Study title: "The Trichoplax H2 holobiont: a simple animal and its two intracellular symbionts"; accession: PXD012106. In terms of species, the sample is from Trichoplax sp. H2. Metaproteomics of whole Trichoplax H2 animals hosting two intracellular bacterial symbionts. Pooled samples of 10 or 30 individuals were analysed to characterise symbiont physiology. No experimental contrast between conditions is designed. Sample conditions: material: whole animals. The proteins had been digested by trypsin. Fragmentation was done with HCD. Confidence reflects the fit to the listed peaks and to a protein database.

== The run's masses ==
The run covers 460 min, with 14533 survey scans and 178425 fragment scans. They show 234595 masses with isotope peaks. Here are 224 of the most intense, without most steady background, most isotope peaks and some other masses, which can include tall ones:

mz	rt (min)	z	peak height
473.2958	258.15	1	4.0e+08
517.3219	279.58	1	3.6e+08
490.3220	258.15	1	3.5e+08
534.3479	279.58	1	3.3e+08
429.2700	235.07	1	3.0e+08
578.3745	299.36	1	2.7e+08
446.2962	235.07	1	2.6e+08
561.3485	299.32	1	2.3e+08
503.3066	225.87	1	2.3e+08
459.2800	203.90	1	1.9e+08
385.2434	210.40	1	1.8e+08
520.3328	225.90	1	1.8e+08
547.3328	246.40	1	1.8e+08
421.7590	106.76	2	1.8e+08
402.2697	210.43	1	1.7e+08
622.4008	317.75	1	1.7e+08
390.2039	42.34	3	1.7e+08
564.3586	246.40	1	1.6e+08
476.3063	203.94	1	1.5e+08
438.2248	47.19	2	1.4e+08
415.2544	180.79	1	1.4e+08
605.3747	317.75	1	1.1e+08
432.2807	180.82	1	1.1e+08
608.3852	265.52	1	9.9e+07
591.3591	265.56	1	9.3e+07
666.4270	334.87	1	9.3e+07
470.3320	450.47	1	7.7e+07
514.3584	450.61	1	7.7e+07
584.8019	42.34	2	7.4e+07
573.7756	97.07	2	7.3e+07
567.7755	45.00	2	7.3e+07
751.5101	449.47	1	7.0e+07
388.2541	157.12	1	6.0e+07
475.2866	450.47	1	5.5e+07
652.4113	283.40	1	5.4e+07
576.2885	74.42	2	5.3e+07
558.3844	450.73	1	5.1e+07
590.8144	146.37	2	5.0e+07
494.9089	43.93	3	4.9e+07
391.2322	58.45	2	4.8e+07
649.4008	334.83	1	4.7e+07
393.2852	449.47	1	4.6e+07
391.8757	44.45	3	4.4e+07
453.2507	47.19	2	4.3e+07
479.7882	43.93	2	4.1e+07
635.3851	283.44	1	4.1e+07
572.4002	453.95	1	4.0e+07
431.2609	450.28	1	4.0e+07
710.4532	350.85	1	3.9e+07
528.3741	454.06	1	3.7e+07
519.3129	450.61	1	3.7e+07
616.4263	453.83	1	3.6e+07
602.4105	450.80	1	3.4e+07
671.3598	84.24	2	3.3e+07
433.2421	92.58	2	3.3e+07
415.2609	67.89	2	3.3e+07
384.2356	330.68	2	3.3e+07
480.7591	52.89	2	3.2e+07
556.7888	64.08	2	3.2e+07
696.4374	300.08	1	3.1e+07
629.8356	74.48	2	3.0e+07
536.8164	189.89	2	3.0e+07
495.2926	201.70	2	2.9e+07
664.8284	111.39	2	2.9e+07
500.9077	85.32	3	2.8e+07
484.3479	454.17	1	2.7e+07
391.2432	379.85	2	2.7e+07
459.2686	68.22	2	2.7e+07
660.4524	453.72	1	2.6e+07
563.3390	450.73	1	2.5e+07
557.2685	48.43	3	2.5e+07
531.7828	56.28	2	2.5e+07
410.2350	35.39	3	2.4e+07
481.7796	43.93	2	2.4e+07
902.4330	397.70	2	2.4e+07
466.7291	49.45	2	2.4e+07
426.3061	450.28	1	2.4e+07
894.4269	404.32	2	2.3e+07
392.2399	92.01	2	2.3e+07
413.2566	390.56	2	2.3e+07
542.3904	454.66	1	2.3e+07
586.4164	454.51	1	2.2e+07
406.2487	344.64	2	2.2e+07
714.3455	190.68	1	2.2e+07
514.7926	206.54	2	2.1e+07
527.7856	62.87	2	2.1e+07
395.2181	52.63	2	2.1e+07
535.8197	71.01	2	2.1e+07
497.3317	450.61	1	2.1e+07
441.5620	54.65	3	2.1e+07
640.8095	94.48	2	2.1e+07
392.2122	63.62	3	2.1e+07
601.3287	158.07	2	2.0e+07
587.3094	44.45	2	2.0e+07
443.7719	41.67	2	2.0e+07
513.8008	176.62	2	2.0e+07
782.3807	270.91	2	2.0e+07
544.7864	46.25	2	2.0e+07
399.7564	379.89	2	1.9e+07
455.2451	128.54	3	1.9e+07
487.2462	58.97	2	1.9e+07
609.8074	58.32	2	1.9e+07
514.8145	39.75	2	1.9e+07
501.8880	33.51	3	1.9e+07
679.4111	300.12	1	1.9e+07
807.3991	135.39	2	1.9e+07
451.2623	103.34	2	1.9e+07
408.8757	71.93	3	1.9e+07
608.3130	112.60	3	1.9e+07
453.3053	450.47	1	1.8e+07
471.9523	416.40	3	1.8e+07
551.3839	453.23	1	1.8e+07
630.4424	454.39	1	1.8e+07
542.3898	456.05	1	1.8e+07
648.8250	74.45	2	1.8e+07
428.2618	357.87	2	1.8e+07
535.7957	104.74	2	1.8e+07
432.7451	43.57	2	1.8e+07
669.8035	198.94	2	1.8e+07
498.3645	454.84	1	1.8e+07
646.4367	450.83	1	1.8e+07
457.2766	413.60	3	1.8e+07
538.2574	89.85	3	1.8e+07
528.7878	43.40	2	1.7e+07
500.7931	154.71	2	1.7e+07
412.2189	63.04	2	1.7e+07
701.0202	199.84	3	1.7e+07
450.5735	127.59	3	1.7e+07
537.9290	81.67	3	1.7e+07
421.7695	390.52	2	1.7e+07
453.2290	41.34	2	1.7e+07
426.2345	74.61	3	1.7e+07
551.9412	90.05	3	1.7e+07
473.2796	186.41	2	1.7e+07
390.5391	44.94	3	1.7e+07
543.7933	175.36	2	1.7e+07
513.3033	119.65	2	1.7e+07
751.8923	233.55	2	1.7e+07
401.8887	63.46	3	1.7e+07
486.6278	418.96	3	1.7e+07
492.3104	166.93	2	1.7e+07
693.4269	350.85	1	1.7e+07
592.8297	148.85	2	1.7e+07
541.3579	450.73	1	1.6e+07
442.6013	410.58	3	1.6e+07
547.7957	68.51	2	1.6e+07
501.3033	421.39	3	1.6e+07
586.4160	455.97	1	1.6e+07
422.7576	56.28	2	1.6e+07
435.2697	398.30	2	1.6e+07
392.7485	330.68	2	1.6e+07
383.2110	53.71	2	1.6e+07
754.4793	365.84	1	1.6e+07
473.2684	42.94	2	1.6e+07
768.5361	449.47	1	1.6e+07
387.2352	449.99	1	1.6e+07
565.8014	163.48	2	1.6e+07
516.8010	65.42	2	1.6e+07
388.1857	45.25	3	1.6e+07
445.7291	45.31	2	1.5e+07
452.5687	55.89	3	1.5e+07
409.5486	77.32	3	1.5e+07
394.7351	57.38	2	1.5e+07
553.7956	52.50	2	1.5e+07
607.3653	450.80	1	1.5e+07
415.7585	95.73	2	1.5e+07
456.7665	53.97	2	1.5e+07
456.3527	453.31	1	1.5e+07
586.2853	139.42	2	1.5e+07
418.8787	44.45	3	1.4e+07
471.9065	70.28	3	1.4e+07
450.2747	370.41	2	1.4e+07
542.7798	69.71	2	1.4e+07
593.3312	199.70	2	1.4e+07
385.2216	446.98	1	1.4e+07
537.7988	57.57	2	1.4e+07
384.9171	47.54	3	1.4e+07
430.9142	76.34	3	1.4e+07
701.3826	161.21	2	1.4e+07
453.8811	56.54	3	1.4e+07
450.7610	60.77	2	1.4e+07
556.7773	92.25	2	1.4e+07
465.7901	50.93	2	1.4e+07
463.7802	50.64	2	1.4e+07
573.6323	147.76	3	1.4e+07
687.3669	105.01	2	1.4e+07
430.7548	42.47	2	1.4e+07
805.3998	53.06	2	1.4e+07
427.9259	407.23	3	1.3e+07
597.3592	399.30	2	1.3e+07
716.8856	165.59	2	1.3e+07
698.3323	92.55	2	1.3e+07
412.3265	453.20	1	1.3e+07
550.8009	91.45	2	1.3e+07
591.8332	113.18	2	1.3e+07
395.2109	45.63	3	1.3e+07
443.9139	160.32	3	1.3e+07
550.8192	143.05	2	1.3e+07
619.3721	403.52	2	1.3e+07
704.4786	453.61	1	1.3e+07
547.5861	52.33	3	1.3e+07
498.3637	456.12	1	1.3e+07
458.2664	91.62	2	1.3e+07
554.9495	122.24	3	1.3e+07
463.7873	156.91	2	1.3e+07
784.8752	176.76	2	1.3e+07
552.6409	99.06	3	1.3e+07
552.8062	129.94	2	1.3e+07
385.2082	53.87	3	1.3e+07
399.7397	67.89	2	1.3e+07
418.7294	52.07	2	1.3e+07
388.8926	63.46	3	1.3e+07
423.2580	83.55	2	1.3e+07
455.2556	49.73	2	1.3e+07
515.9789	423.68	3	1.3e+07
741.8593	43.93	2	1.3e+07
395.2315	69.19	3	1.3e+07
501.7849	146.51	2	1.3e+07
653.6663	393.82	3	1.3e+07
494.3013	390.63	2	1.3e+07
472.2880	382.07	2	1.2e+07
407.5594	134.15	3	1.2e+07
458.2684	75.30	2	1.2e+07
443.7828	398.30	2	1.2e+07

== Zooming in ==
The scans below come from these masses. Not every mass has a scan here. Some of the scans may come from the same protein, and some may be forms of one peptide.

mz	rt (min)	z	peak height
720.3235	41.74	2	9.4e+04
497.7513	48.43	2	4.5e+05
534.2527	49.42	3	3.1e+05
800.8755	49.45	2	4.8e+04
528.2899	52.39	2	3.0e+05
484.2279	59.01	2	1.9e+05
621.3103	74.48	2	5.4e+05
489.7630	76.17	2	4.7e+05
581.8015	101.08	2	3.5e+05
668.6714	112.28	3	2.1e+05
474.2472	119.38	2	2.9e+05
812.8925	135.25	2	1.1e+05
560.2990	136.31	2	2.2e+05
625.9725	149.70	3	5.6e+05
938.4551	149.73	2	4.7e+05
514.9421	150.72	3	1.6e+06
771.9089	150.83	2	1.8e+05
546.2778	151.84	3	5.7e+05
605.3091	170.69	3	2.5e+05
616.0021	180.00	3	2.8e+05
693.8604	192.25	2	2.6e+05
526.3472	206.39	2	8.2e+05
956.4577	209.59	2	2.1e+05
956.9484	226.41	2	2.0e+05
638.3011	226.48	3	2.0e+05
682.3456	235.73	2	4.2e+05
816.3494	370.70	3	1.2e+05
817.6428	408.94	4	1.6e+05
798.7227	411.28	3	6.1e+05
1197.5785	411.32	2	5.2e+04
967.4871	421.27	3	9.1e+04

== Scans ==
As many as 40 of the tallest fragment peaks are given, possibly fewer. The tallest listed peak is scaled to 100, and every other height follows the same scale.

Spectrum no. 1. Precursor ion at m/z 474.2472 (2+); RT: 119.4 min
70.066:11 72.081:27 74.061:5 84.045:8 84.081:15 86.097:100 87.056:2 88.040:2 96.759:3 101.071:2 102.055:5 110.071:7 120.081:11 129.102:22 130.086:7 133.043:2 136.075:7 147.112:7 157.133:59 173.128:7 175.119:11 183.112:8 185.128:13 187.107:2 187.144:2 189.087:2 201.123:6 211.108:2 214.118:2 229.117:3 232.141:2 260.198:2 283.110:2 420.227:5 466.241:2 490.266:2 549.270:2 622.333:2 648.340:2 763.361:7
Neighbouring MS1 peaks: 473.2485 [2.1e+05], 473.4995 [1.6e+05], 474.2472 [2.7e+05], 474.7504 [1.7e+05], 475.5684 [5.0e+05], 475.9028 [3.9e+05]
Sequences that fit:
1) AIDVEC(cam)LK (0.99)
From: Septin-type G domain-containing protein (TRIADDRAFT_21019, B3RMJ1, Trichoplax adhaerens)
Peaks accounted for: {"147.112": "y1", "260.198": "y2", "420.227": "y3", "549.270": "y4", "648.340": "y5", "763.361": "y6", "185.128": "b2", "129.102": "y1-H2O", "130.086": "y1-NH3", "157.133": "a2", "201.123": "int. ID-CO", "229.117": "int. ID", "72.081": "imm(V)", "84.045": "imm(E-H2O)", "84.081": "imm(K-NH3)", "86.097": "imm(L/I)", "88.040": "imm(D)", "102.055": "imm(E)", "133.043": "imm(C(cam))"}

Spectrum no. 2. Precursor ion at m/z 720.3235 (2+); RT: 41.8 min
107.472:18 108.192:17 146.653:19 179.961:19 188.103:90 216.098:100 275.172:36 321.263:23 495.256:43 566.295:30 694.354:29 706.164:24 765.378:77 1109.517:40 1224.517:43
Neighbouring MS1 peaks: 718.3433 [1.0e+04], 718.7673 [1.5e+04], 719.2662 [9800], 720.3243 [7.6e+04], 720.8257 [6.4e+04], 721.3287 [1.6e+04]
Sequences that fit:
1) NTDSQEAGAAGYQK (0.99)
From: Uncharacterized protein (TRIADDRAFT_51462, B3RJA1, Trichoplax adhaerens)
Peaks accounted for: {"275.172": "y2", "495.256": "y4", "566.295": "y5", "694.354": "y7", "765.378": "y8", "1109.517": "y11", "216.098": "b2", "188.103": "a2"}

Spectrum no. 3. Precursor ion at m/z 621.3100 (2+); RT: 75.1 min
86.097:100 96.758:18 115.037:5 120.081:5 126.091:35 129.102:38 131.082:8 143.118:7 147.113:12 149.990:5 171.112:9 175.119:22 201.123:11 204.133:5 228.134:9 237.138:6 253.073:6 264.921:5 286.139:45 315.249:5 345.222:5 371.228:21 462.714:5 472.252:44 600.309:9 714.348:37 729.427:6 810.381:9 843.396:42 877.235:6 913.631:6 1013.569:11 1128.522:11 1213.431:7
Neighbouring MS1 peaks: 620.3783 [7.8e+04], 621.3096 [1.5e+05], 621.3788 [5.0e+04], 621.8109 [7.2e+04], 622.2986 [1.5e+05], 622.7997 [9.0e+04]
Sequences that fit:
1) IGDIENQPAER (0.99)
From: Replication protein A subunit (TRIADDRAFT_50671, B3S571, Trichoplax adhaerens)
Peaks accounted for: {"175.119": "y1", "472.252": "y4", "600.309": "y5", "714.348": "y6", "843.396": "y7", "1128.522": "y10", "171.112": "b2", "286.139": "b3", "143.118": "a2", "86.097": "imm(L/I)"}

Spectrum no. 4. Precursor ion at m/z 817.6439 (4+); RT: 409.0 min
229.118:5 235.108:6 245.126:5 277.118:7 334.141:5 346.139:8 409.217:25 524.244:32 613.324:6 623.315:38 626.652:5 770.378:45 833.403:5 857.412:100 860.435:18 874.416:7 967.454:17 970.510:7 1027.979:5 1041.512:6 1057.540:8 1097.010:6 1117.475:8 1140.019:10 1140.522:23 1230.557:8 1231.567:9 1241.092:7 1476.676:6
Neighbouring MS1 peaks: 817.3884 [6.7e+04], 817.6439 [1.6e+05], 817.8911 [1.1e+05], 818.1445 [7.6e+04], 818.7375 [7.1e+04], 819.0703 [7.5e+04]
Sequences that fit:
1) DVGEQTSREDLKEIFGEFESISFVDFSR selected as M+1 (0.90)
From: Lupus La protein (TRIADDRAFT_54211, B3RRE9, Trichoplax adhaerens)
Peaks accounted for: {"409.217": "y3", "524.244": "y4", "623.315": "y5", "770.378": "y6", "857.412": "y7", "970.510": "y8", "1057.540": "y9", "1117.475": "b10", "1230.557": "b11", "874.416": "b15²⁺", "967.454": "b17²⁺", "245.126": "y2-NH3", "1097.010": "b19-NH3²⁺", "1140.019": "b20-H2O²⁺", "1140.522": "b20-NH3²⁺", "229.118": "int. DL", "235.108": "int. SF", "277.118": "int. EF", "334.141": "int. FGE", "1231.567": "b11 isotope"}

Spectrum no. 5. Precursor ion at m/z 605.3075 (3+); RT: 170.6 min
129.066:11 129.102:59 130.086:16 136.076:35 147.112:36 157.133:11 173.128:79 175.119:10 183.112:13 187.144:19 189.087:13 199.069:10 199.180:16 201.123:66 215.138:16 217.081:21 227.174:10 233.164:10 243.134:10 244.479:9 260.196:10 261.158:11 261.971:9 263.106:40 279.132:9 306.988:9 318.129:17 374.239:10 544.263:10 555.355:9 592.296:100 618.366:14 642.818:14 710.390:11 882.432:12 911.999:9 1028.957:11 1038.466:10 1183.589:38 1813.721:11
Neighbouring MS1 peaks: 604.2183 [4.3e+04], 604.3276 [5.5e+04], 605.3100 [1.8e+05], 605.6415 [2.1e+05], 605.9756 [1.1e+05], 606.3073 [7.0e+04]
Sequences that fit:
1) LSITDTPGFGDHVNNVK (0.90)
From: Septin-type G domain-containing protein (TRIADDRAFT_21019, B3RMJ1, Trichoplax adhaerens)
Peaks accounted for: {"147.112": "y1", "710.390": "y6", "882.432": "y8", "1183.589": "y11", "592.296": "y11²⁺", "642.818": "y12²⁺", "201.123": "b2", "129.102": "y1-H2O", "130.086": "y1-NH3", "183.112": "b2-H2O", "173.128": "a2", "187.144": "int. IT-CO", "189.087": "int. TD-CO", "199.069": "int. TD-H2O", "215.138": "int. IT", "217.081": "int. TD", "318.129": "int. TDT"}

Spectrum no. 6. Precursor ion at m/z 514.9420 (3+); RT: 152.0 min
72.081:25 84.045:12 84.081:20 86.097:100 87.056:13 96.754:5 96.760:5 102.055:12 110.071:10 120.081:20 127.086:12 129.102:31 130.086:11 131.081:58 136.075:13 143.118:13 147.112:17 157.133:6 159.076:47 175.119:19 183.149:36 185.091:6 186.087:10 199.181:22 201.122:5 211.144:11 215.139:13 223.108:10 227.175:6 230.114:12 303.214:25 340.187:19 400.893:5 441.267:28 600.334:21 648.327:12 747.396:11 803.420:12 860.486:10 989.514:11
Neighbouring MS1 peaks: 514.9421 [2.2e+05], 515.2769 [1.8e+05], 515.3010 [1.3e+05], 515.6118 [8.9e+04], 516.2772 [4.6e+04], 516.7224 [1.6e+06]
Sequences that fit:
1) SAANPIEIVTEDKR (0.99)
From: Lupus La protein (TRIADDRAFT_54211, B3RRE9, Trichoplax adhaerens)
Peaks accounted for: {"175.119": "y1", "303.214": "y2", "648.327": "y5", "747.396": "y6", "860.486": "y7", "989.514": "y8", "600.334": "y10²⁺", "159.076": "b2", "230.114": "b3", "131.081": "a2", "183.149": "int. PI-CO", "186.087": "int. AN", "201.122": "int. VT", "211.144": "int. PI", "340.187": "int. PIE", "72.081": "imm(V)", "84.045": "imm(E-H2O)", "84.081": "imm(K-NH3)", "86.097": "imm(L/I)", "87.056": "imm(N)", "102.055": "imm(E)"}

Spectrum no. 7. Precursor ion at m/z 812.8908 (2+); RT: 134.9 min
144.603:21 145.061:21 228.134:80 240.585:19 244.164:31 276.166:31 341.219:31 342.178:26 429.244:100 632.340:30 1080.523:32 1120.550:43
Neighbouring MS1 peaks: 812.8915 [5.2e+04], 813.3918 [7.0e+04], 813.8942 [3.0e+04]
Sequences that fit:
1) LNNYTC(cam)NIVQETR (0.90)
From: Replication protein A subunit (TRIADDRAFT_50671, B3S571, Trichoplax adhaerens)
Peaks accounted for: {"276.166": "y2", "632.340": "y5", "1120.550": "y9", "228.134": "b2", "342.178": "b3", "341.219": "int. IVQ"}

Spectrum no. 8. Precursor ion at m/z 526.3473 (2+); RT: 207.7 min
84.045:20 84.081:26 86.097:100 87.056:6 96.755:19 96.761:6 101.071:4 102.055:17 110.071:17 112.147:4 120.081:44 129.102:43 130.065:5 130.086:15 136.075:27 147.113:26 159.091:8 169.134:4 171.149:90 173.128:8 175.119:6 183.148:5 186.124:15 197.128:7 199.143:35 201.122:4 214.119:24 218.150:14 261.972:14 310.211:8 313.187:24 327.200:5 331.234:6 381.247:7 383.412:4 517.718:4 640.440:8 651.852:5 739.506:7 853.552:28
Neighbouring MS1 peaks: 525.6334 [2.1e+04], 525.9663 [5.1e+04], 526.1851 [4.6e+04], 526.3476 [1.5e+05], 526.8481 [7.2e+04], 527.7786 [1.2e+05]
Sequences that fit:
1) VVNVIPVIAK (0.99)
From: Septin-type G domain-containing protein (TRIADDRAFT_21019, B3RMJ1, Trichoplax adhaerens)
Peaks accounted for: {"147.113": "y1", "218.150": "y2", "331.234": "y3", "640.440": "y6", "739.506": "y7", "853.552": "y8", "199.143": "b2", "313.187": "b3", "129.102": "y1-H2O", "130.086": "y1-NH3", "201.122": "y2-NH3", "171.149": "a2", "169.134": "int. PV-CO", "186.124": "int. VN-CO", "197.128": "int. PV", "214.119": "int. VN", "310.211": "int. VIP", "327.200": "int. NVI", "84.081": "imm(K-NH3)", "86.097": "imm(L/I)", "87.056": "imm(N)"}

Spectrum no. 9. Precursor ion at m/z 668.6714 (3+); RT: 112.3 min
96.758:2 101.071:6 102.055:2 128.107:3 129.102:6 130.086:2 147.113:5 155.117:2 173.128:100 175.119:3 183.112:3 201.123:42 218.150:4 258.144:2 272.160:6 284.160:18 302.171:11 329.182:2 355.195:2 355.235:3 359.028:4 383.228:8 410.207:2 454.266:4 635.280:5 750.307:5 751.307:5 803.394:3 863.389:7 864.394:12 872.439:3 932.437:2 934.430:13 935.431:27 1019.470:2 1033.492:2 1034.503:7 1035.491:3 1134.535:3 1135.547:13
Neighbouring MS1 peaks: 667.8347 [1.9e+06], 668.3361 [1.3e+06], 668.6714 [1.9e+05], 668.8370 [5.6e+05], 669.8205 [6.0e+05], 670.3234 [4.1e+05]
Sequences that fit:
1) KSTNNVVEISEDGQSLQR (0.90)
From: Lupus La protein (TRIADDRAFT_54211, B3RRE9, Trichoplax adhaerens)
Peaks accounted for: {"175.119": "y1", "803.394": "y7", "932.437": "y8", "1019.470": "y9", "872.439": "b8", "101.071": "imm(Q)", "102.055": "imm(E)"}

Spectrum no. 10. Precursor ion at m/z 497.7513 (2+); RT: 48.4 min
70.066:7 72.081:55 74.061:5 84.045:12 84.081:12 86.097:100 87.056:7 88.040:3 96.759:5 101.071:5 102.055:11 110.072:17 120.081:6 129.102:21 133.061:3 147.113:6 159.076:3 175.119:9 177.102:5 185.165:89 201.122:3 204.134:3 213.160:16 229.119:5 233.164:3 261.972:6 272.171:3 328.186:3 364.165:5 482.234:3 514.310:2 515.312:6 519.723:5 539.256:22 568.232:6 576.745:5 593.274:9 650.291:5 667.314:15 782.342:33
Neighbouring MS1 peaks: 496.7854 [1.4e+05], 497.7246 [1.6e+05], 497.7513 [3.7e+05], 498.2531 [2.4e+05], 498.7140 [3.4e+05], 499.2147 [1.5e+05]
Sequences that fit:
1) VIDQGGSYR (0.99)
From: Replication protein A subunit (TRIADDRAFT_50671, B3S571, Trichoplax adhaerens)
Peaks accounted for: {"175.119": "y1", "482.234": "y4", "539.256": "y5", "667.314": "y6", "782.342": "y7", "213.160": "b2", "328.186": "b3", "650.291": "y6-NH3", "185.165": "a2", "201.122": "int. ID-CO", "229.119": "int. ID", "72.081": "imm(V)", "84.045": "imm(Q-NH3)", "86.097": "imm(L/I)", "88.040": "imm(D)", "101.071": "imm(Q)"}

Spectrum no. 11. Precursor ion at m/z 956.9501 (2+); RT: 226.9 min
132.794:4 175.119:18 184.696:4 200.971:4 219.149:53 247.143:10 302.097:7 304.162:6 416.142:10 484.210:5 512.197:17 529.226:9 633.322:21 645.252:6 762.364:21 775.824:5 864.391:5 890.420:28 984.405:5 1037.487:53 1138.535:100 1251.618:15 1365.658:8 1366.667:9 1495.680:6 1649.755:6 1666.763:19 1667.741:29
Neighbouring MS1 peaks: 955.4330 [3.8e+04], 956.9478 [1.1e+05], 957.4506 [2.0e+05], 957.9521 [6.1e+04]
Sequences that fit:
1) FVN(deam)GENITFQESELER (0.90)
2) FVNGEN(deam)ITFQESELER (0.10)
From: Lupus La protein (TRIADDRAFT_54211, B3RRE9, Trichoplax adhaerens)
Peaks accounted for (best match): {"175.119": "y1", "304.162": "y2", "633.322": "y5", "762.364": "y6", "890.420": "y7", "1037.487": "y8", "1138.535": "y9", "1251.618": "y10", "1365.658": "y11", "1666.763": "y14", "247.143": "b2", "645.252": "b6-NH3", "219.149": "a2", "302.097": "int. N(deam)GE", "416.142": "int. N(deam)GEN", "1366.667": "y11 isotope"}

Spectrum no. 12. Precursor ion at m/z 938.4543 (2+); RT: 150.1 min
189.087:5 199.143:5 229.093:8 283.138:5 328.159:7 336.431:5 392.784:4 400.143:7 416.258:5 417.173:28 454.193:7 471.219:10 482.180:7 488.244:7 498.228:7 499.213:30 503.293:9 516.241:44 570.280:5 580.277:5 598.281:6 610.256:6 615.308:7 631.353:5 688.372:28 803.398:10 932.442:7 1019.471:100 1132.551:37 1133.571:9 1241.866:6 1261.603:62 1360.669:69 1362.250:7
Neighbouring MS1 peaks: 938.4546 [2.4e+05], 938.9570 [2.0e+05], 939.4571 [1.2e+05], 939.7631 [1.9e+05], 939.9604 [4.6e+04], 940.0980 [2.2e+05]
Compared with scan 9, the neutral mass is about 128.10 Da lighter. Shared peaks include scan 9's y7, y8 and y9.
Sequences that fit:
1) STNNVVEISEDGQSLQR (0.99)
From: Lupus La protein (TRIADDRAFT_54211, B3RRE9, Trichoplax adhaerens)
Peaks accounted for: {"416.258": "y3", "503.293": "y4", "631.353": "y5", "688.372": "y6", "803.398": "y7", "932.442": "y8", "1019.471": "y9", "1132.551": "y10", "1261.603": "y11", "1360.669": "y12", "189.087": "b2", "417.173": "b4", "516.241": "b5", "615.308": "b6", "400.143": "b4-NH3", "498.228": "b5-H2O", "499.213": "b5-NH3", "598.281": "b6-NH3", "488.244": "a5", "199.143": "int. VV", "229.093": "int. NN", "328.159": "int. NNV"}

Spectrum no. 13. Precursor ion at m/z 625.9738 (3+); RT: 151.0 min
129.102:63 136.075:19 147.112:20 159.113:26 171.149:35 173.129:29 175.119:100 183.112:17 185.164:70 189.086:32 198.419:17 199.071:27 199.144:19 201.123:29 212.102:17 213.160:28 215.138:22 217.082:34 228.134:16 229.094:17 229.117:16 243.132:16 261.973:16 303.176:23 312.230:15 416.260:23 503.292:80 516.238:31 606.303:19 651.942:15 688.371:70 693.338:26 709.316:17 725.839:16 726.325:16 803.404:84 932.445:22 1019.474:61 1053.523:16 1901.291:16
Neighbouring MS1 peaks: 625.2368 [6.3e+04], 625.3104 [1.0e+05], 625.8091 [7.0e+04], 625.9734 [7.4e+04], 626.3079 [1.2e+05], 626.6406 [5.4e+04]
Same neutral mass as scan 12, in a different charge state. Shared peaks include that scan's b2, b5, y3, y4, y6, y7, y8 and y9.
Sequences that fit:
1) STNNVVEISEDGQSLQR (0.99)
From: Lupus La protein (TRIADDRAFT_54211, B3RRE9, Trichoplax adhaerens)
Peaks accounted for: {"175.119": "y1", "303.176": "y2", "416.260": "y3", "503.292": "y4", "688.371": "y6", "803.404": "y7", "932.445": "y8", "1019.474": "y9", "189.086": "b2", "516.238": "b5", "171.149": "int. VV-CO", "173.129": "int. IS-CO", "183.112": "int. IS-H2O", "199.071": "int. SE-H2O", "199.144": "int. VV", "201.123": "int. IS", "215.138": "int. EI-CO", "217.082": "int. SE", "229.094": "int. NN", "229.117": "int. VE", "243.132": "int. EI"}

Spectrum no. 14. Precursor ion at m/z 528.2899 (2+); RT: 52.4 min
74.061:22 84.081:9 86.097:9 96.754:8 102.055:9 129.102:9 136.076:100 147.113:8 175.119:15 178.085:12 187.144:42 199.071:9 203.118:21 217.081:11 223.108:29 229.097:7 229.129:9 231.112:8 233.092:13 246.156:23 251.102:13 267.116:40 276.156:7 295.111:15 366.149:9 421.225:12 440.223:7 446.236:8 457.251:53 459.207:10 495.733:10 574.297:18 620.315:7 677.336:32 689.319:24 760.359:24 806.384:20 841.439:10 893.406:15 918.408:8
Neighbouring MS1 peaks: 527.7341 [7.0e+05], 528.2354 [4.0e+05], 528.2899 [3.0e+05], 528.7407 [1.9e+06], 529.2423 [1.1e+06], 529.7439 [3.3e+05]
Sequences that fit:
1) TISHVIEEK (0.90)
From: Septin-type G domain-containing protein (TRIADDRAFT_21019, B3RMJ1, Trichoplax adhaerens)
Peaks accounted for: {"147.113": "y1", "276.156": "y2", "841.439": "y7", "421.225": "y7²⁺", "129.102": "y1-H2O", "446.236": "b8-H2O²⁺", "74.061": "a1", "187.144": "a2", "84.081": "imm(K-NH3)", "86.097": "imm(L/I)", "102.055": "imm(E)"}
Likely interfering peptide: YSEGYPGQR/2 at m/z 528.74, with y1 175.119, b2 251.102, y4 457.251, y5 620.315, y6 677.336, y7 806.384, y8 893.406

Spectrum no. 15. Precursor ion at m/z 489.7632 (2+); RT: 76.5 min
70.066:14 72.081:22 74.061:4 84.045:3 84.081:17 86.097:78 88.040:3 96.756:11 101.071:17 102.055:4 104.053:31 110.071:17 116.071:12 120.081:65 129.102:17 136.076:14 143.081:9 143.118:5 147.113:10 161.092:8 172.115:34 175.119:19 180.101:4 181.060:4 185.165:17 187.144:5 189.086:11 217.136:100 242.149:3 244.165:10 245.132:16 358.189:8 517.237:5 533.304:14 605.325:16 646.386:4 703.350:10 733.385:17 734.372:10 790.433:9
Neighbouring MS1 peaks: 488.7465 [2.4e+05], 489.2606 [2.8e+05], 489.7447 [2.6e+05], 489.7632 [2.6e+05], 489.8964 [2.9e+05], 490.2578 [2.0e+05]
Sequences that fit:
1) STGSLSTLGR (0.90)
From: ERAP1-like C-terminal domain-containing protein (TRIADDRAFT_55466, B3RUZ3, Trichoplax adhaerens)
Peaks accounted for: {"175.119": "y1", "533.304": "y5", "646.386": "y6", "790.433": "y8", "189.086": "b2", "161.092": "a2", "74.061": "imm(T)", "86.097": "imm(L/I)"}

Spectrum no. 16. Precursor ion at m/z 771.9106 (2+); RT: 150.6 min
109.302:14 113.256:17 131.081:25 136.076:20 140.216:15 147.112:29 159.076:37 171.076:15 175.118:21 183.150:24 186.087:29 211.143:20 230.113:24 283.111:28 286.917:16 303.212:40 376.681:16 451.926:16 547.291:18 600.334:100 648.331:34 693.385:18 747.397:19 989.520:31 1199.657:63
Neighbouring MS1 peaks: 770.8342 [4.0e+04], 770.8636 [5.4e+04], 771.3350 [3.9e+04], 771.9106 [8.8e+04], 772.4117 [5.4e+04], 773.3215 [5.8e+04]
Same neutral mass as scan 6, in a different charge state. The peaks in common include scan 6's b2, b3, y1, y2, y5, y6, y8 and y10²⁺.
Sequences that fit:
1) SAANPIEIVTEDKR (0.99)
From: Lupus La protein (TRIADDRAFT_54211, B3RRE9, Trichoplax adhaerens)
Peaks accounted for: {"175.118": "y1", "303.212": "y2", "648.331": "y5", "747.397": "y6", "989.520": "y8", "1199.657": "y10", "600.334": "y10²⁺", "159.076": "b2", "230.113": "b3", "131.081": "a2", "183.150": "int. PI-CO", "186.087": "int. AN", "211.143": "int. PI"}

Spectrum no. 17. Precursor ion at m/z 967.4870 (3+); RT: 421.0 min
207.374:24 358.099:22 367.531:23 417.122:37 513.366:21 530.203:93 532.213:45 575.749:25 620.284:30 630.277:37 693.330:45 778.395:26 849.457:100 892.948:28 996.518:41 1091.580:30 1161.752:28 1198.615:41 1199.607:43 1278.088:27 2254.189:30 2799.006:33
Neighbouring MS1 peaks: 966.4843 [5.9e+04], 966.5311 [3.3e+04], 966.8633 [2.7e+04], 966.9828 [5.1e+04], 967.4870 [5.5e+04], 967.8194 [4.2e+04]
Sequences that fit:
1) GFPPETSLEQIENFITTFGQVNYIR (0.60)
2) something else (0.40)
From: Lupus La protein (TRIADDRAFT_54211, B3RRE9, Trichoplax adhaerens), if the peptide is right
Peaks accounted for: {"849.457": "y7", "996.518": "y8", "1198.615": "y10", "1199.607": "b11", "778.395": "y13-NH3²⁺", "2254.189": "y19-H2O"}

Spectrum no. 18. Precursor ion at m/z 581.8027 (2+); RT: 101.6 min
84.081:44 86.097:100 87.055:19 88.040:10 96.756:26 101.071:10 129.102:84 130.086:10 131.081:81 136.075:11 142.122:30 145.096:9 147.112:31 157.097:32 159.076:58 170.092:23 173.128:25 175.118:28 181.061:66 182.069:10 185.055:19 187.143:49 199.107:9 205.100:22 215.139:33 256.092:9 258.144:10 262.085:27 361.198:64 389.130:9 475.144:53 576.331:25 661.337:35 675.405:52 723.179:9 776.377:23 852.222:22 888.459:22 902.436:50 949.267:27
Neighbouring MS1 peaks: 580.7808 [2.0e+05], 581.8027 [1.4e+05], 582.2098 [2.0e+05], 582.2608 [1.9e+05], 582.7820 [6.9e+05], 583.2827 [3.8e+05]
Sequences that fit:
1) SADDVVTINTK (0.99)
From: Replication protein A subunit (TRIADDRAFT_50671, B3S571, Trichoplax adhaerens)
Peaks accounted for: {"147.112": "y1", "576.331": "y5", "675.405": "y6", "159.076": "b2", "389.130": "b4", "129.102": "y1-H2O", "130.086": "y1-NH3", "256.092": "b3-H2O", "131.081": "a2", "84.081": "imm(K-NH3)", "86.097": "imm(L/I)", "87.055": "imm(N)", "88.040": "imm(D)"}

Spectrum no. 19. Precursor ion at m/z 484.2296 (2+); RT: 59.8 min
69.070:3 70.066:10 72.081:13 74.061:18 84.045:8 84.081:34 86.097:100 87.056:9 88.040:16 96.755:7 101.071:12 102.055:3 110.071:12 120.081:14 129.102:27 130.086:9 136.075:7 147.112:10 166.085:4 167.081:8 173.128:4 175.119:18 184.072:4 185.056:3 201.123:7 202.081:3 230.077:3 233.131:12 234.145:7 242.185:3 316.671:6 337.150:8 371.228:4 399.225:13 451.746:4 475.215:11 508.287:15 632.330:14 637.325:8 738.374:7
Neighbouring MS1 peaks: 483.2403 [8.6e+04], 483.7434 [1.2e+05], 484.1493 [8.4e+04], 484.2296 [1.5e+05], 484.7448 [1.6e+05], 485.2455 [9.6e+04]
Sequences that fit:
1) NDTEGYIR (0.95)
From: Lupus La protein (TRIADDRAFT_54211, B3RRE9, Trichoplax adhaerens)
Peaks accounted for: {"175.119": "y1", "508.287": "y4", "637.325": "y5", "738.374": "y6", "230.077": "b2", "87.056": "a1", "202.081": "a2", "74.061": "imm(T)", "84.045": "imm(E-H2O)", "86.097": "imm(L/I)", "88.040": "imm(D)", "102.055": "imm(E)", "136.075": "imm(Y)"}

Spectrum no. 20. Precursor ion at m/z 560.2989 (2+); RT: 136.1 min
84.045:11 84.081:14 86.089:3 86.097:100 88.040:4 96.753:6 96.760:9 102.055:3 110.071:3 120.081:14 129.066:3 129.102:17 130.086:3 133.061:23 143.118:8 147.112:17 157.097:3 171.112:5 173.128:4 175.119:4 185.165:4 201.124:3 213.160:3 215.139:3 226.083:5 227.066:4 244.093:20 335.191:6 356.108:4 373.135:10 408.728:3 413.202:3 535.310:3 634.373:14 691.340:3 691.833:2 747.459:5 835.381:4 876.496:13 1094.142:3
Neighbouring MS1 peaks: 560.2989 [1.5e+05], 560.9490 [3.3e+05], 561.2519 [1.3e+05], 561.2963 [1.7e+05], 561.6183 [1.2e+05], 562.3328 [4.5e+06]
Sequences that fit:
1) DQELVSISTK (0.99)
From: Replication protein A subunit (TRIADDRAFT_50671, B3S571, Trichoplax adhaerens)
Peaks accounted for: {"147.112": "y1", "335.191": "y3", "535.310": "y5", "634.373": "y6", "747.459": "y7", "876.496": "y8", "244.093": "b2", "373.135": "b3", "129.102": "y1-H2O", "130.086": "y1-NH3", "226.083": "b2-H2O", "227.066": "b2-NH3", "356.108": "b3-NH3", "88.040": "a1", "173.128": "int. SI-CO", "185.165": "int. LV-CO", "201.124": "int. SI", "213.160": "int. LV", "84.045": "imm(E-H2O)", "84.081": "imm(K-NH3)", "86.097": "imm(L/I)", "102.055": "imm(E)"}

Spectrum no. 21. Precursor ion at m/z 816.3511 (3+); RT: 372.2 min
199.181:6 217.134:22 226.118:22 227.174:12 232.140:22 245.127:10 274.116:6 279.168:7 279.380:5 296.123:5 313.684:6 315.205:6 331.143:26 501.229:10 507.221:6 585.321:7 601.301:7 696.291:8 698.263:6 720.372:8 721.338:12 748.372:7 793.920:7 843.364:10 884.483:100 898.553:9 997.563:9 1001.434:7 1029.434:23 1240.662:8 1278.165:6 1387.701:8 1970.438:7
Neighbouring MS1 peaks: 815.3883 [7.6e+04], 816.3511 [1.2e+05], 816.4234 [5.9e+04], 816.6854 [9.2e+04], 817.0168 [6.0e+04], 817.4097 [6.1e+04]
Sequences that fit: no peptide assigned

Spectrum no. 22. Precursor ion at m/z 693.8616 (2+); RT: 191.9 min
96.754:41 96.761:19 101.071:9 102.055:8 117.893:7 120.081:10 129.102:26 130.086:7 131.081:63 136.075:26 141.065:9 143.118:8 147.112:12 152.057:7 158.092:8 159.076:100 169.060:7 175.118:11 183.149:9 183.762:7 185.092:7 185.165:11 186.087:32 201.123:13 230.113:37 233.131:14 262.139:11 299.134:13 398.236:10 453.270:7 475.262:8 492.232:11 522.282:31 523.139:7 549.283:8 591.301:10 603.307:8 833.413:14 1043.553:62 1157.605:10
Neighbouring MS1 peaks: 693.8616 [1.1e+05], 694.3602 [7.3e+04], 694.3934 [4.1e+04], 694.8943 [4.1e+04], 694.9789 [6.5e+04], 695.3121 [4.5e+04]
Against scan 6, the neutral mass is about 156.10 Da lighter. The peaks in common include that scan's b2 and b3. Moved by the same mass, divided by the ion's charge: scan 6's y5 to 492.232 (y4 here), y6 to 591.301 (y5 here), y8 to 833.413 (y7 here), y10²⁺ to 522.282 (y9²⁺ here).
Sequences that fit:
1) SAANPIEIVTEDK (0.99)
From: Lupus La protein (TRIADDRAFT_54211, B3RRE9, Trichoplax adhaerens)
Peaks accounted for: {"147.112": "y1", "262.139": "y2", "492.232": "y4", "591.301": "y5", "833.413": "y7", "1043.553": "y9", "522.282": "y9²⁺", "1157.605": "y10", "159.076": "b2", "230.113": "b3", "129.102": "y1-H2O", "130.086": "y1-NH3", "141.065": "b2-H2O", "131.081": "a2", "158.092": "int. AN-CO", "186.087": "int. AN", "201.123": "int. VT", "453.270": "int. PIEI", "102.055": "imm(E)"}

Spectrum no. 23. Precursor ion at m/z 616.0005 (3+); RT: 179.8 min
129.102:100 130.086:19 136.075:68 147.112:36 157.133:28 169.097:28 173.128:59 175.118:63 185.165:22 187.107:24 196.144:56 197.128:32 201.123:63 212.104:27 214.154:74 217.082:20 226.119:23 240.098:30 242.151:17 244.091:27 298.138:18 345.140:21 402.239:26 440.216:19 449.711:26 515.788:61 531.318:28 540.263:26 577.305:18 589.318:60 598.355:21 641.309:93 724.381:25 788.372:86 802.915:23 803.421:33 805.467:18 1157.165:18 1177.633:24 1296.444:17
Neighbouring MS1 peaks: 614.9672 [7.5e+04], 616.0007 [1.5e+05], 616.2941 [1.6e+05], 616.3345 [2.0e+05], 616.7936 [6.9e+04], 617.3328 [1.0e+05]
Sequences that fit: no peptide assigned

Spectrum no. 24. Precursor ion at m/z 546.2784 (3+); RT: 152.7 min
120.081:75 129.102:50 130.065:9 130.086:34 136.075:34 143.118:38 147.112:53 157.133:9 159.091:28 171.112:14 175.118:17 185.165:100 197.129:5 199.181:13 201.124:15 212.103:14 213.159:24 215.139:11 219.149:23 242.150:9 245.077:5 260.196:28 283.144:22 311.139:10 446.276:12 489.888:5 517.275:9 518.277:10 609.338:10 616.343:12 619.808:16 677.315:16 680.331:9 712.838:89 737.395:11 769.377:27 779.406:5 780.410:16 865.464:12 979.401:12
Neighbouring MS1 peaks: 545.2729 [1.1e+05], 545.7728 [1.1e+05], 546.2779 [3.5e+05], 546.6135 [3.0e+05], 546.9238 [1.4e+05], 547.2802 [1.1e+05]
Sequences that fit:
1) VLADDEEKQYWIK (0.99)
From: Lupus La protein (TRIADDRAFT_54211, B3RRE9, Trichoplax adhaerens)
Peaks accounted for: {"147.112": "y1", "260.196": "y2", "446.276": "y3", "609.338": "y4", "737.395": "y5", "619.808": "y9²⁺", "677.315": "y10²⁺", "712.838": "y11²⁺", "769.377": "y12²⁺", "213.159": "b2", "129.102": "y1-H2O", "130.086": "y1-NH3", "185.165": "a2", "245.077": "int. DE", "136.075": "imm(Y)", "159.091": "imm(W)"}

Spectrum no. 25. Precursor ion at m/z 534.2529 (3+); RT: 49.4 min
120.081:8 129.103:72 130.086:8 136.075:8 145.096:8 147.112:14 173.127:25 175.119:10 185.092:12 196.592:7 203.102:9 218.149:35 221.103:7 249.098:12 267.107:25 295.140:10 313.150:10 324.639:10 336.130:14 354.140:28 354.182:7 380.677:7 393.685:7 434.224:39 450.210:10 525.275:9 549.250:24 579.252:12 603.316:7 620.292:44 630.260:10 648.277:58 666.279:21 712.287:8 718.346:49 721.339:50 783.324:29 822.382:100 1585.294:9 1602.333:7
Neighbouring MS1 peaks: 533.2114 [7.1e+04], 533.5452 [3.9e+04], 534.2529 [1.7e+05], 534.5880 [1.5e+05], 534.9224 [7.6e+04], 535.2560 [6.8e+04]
Sequences that fit:
1) EHSPQSITTADSEAK (0.99)
From: Uncharacterized protein (TRIADDRAFT_51462, B3RJA1, Trichoplax adhaerens)
Peaks accounted for: {"147.112": "y1", "218.149": "y2", "434.224": "y4", "549.250": "y5", "620.292": "y6", "721.339": "y7", "822.382": "y8", "267.107": "b2", "354.140": "b3", "579.252": "b5", "666.279": "b6", "129.103": "y1-H2O", "130.086": "y1-NH3", "249.098": "b2-H2O", "336.130": "b3-H2O", "648.277": "b6-H2O", "324.639": "b6-H2O²⁺", "185.092": "int. SP", "203.102": "int. TT", "295.140": "int. SPQ-H2O", "313.150": "int. SPQ", "450.210": "int. HSPQ"}

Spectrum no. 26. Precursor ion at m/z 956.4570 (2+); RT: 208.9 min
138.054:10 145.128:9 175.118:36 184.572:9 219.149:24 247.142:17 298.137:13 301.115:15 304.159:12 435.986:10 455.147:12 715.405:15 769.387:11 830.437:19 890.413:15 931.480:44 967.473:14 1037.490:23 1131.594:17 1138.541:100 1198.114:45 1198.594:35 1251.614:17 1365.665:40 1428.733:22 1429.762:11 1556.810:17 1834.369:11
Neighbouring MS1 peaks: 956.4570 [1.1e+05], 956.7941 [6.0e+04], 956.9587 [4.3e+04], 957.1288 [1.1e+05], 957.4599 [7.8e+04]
Relative to scan 11, the neutral mass is about 0.99 Da lighter. Shared peaks include scan 11's b2, y1, y2, y7, y8, y9, y10 and y11.
Sequences that fit:
1) FVNGENITFQESELER (0.99)
From: Lupus La protein (TRIADDRAFT_54211, B3RRE9, Trichoplax adhaerens)
Peaks accounted for: {"175.118": "y1", "304.159": "y2", "890.413": "y7", "1037.490": "y8", "1138.541": "y9", "1251.614": "y10", "1365.665": "y11", "247.142": "b2", "219.149": "a2", "301.115": "int. NGE"}

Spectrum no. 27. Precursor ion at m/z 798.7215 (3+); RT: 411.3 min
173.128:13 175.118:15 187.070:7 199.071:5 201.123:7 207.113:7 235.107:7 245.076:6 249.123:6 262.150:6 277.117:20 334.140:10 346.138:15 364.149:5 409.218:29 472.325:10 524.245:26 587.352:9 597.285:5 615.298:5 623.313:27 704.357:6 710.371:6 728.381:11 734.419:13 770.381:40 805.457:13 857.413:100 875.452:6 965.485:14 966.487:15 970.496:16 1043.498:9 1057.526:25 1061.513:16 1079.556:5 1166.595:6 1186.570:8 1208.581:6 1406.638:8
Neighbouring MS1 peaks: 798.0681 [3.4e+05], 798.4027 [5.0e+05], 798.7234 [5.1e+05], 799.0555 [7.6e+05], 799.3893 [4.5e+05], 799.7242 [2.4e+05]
Sequences that fit:
1) EDLKEIFGEFESISFVDFSR (0.99)
From: Lupus La protein (TRIADDRAFT_54211, B3RRE9, Trichoplax adhaerens)
Peaks accounted for: {"175.118": "y1", "262.150": "y2", "409.218": "y3", "524.245": "y4", "623.313": "y5", "770.381": "y6", "857.413": "y7", "970.496": "y8", "1057.526": "y9", "1186.570": "y10", "245.076": "b2", "615.298": "b5", "728.381": "b6", "875.452": "b7", "1061.513": "b9", "1208.581": "b10", "597.285": "b5-H2O", "710.371": "b6-H2O", "1043.498": "b9-H2O", "1406.638": "b12-H2O", "173.128": "int. SI-CO", "187.070": "int. GE", "201.123": "int. SI", "207.113": "int. SF-CO", "235.107": "int. SF", "249.123": "int. EF-CO", "277.117": "int. EF", "334.140": "int. FGE", "346.138": "int. FES-H2O", "364.149": "int. FES"}

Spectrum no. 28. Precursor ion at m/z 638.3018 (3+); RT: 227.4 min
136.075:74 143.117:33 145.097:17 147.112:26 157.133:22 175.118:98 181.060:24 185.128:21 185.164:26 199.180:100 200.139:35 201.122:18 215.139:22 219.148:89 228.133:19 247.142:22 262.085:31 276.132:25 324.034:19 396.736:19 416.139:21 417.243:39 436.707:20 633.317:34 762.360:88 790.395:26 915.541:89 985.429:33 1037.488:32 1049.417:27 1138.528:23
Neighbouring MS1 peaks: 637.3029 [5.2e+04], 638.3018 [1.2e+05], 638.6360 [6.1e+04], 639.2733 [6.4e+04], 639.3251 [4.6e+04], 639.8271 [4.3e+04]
Same neutral mass as scan 11, in a different charge state and at about the same time. Recurring here: scan 11's b2, y1, y5, y6, y8 and y9.
Sequences that fit:
1) FVN(deam)GENITFQESELER (0.75)
2) FVNGEN(deam)ITFQESELER (0.15)
From: Lupus La protein (TRIADDRAFT_54211, B3RRE9, Trichoplax adhaerens)
Peaks accounted for (best match): {"175.118": "y1", "417.243": "y3", "633.317": "y5", "762.360": "y6", "1037.488": "y8", "1138.528": "y9", "247.142": "b2", "436.707": "y7-H2O²⁺", "219.148": "a2", "416.139": "int. N(deam)GEN"}

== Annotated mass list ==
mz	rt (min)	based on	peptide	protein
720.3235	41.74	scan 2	NTDSQEAGAAGYQK	Uncharacterized protein (B3RJA1)
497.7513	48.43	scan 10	VIDQGGSYR	Replication protein A subunit (B3S571)
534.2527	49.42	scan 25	EHSPQSITTADSEAK	Uncharacterized protein (B3RJA1)
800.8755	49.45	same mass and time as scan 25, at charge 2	EHSPQSITTADSEAK	Uncharacterized protein (B3RJA1)
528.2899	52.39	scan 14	TISHVIEEK	Septin-type G domain-containing protein (B3RMJ1)
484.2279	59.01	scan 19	NDTEGYIR	Lupus La protein (B3RRE9)
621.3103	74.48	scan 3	IGDIENQPAER	Replication protein A subunit (B3S571)
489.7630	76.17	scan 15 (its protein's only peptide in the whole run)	STGSLSTLGR	ERAP1-like C-terminal domain-containing protein (B3RUZ3) (rests on one peptide)
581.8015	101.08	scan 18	SADDVVTINTK	Replication protein A subunit (B3S571)
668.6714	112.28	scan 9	KSTNNVVEISEDGQSLQR	Lupus La protein (B3RRE9)
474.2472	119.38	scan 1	AIDVEC(cam)LK	Septin-type G domain-containing protein (B3RMJ1)
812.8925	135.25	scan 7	LNNYTC(cam)NIVQETR	Replication protein A subunit (B3S571)
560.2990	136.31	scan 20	DQELVSISTK	Replication protein A subunit (B3S571)
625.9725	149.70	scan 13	STNNVVEISEDGQSLQR	Lupus La protein (B3RRE9)
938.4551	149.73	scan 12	STNNVVEISEDGQSLQR	Lupus La protein (B3RRE9)
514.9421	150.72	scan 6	SAANPIEIVTEDKR	Lupus La protein (B3RRE9)
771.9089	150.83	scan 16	SAANPIEIVTEDKR	Lupus La protein (B3RRE9)
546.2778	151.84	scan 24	VLADDEEKQYWIK	Lupus La protein (B3RRE9)
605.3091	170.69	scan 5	LSITDTPGFGDHVNNVK	Septin-type G domain-containing protein (B3RMJ1)
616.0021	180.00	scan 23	unlabelled	-
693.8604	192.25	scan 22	SAANPIEIVTEDK	Lupus La protein (B3RRE9)
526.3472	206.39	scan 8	VVNVIPVIAK	Septin-type G domain-containing protein (B3RMJ1)
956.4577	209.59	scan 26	FVNGENITFQESELER	Lupus La protein (B3RRE9)
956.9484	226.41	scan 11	FVN(deam)GENITFQESELER (site uncertain)	Lupus La protein (B3RRE9)
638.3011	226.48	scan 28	FVN(deam)GENITFQESELER (uncertain)	Lupus La protein (B3RRE9)
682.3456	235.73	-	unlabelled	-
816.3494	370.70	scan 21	unlabelled	-
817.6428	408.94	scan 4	DVGEQTSREDLKEIFGEFESISFVDFSR selected as M+1	Lupus La protein (B3RRE9)
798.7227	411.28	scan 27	EDLKEIFGEFESISFVDFSR	Lupus La protein (B3RRE9)
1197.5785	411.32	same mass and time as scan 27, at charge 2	EDLKEIFGEFESISFVDFSR	Lupus La protein (B3RRE9)
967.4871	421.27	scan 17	GFPPETSLEQIENFITTFGQVNYIR (uncertain)	Lupus La protein (B3RRE9), if the peptide is right

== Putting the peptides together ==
- Scans 1, 5, 8 and 14: 4 peptides of Septin-type G domain-containing protein (TRIADDRAFT_21019, B3RMJ1, Trichoplax adhaerens). These scans cover residues 84-92, 98-114, 164-171 and 176-185 of its 314 residues.
- Scans 2 and 25: 2 peptides of Uncharacterized protein (TRIADDRAFT_51462, B3RJA1, Trichoplax adhaerens). These scans cover residues 735-763 of its 787 residues.
- Scans 3, 7, 10, 18 and 20: 5 peptides of Replication protein A subunit (TRIADDRAFT_50671, B3S571, Trichoplax adhaerens). These scans cover residues 60-72, 246-256, 266-276, 361-370 and 431-439 of its 556 residues.
- Scans 4, 6, 9, 11, 12, 13, 16, 19, 22, 24, 26, 27 and 28: 9 peptides of Lupus La protein (TRIADDRAFT_54211, B3RRE9, Trichoplax adhaerens). These scans cover residues 33-64, 126-141, 214-249 and 282-294 of its 351 residues. Scan 17 may belong here too.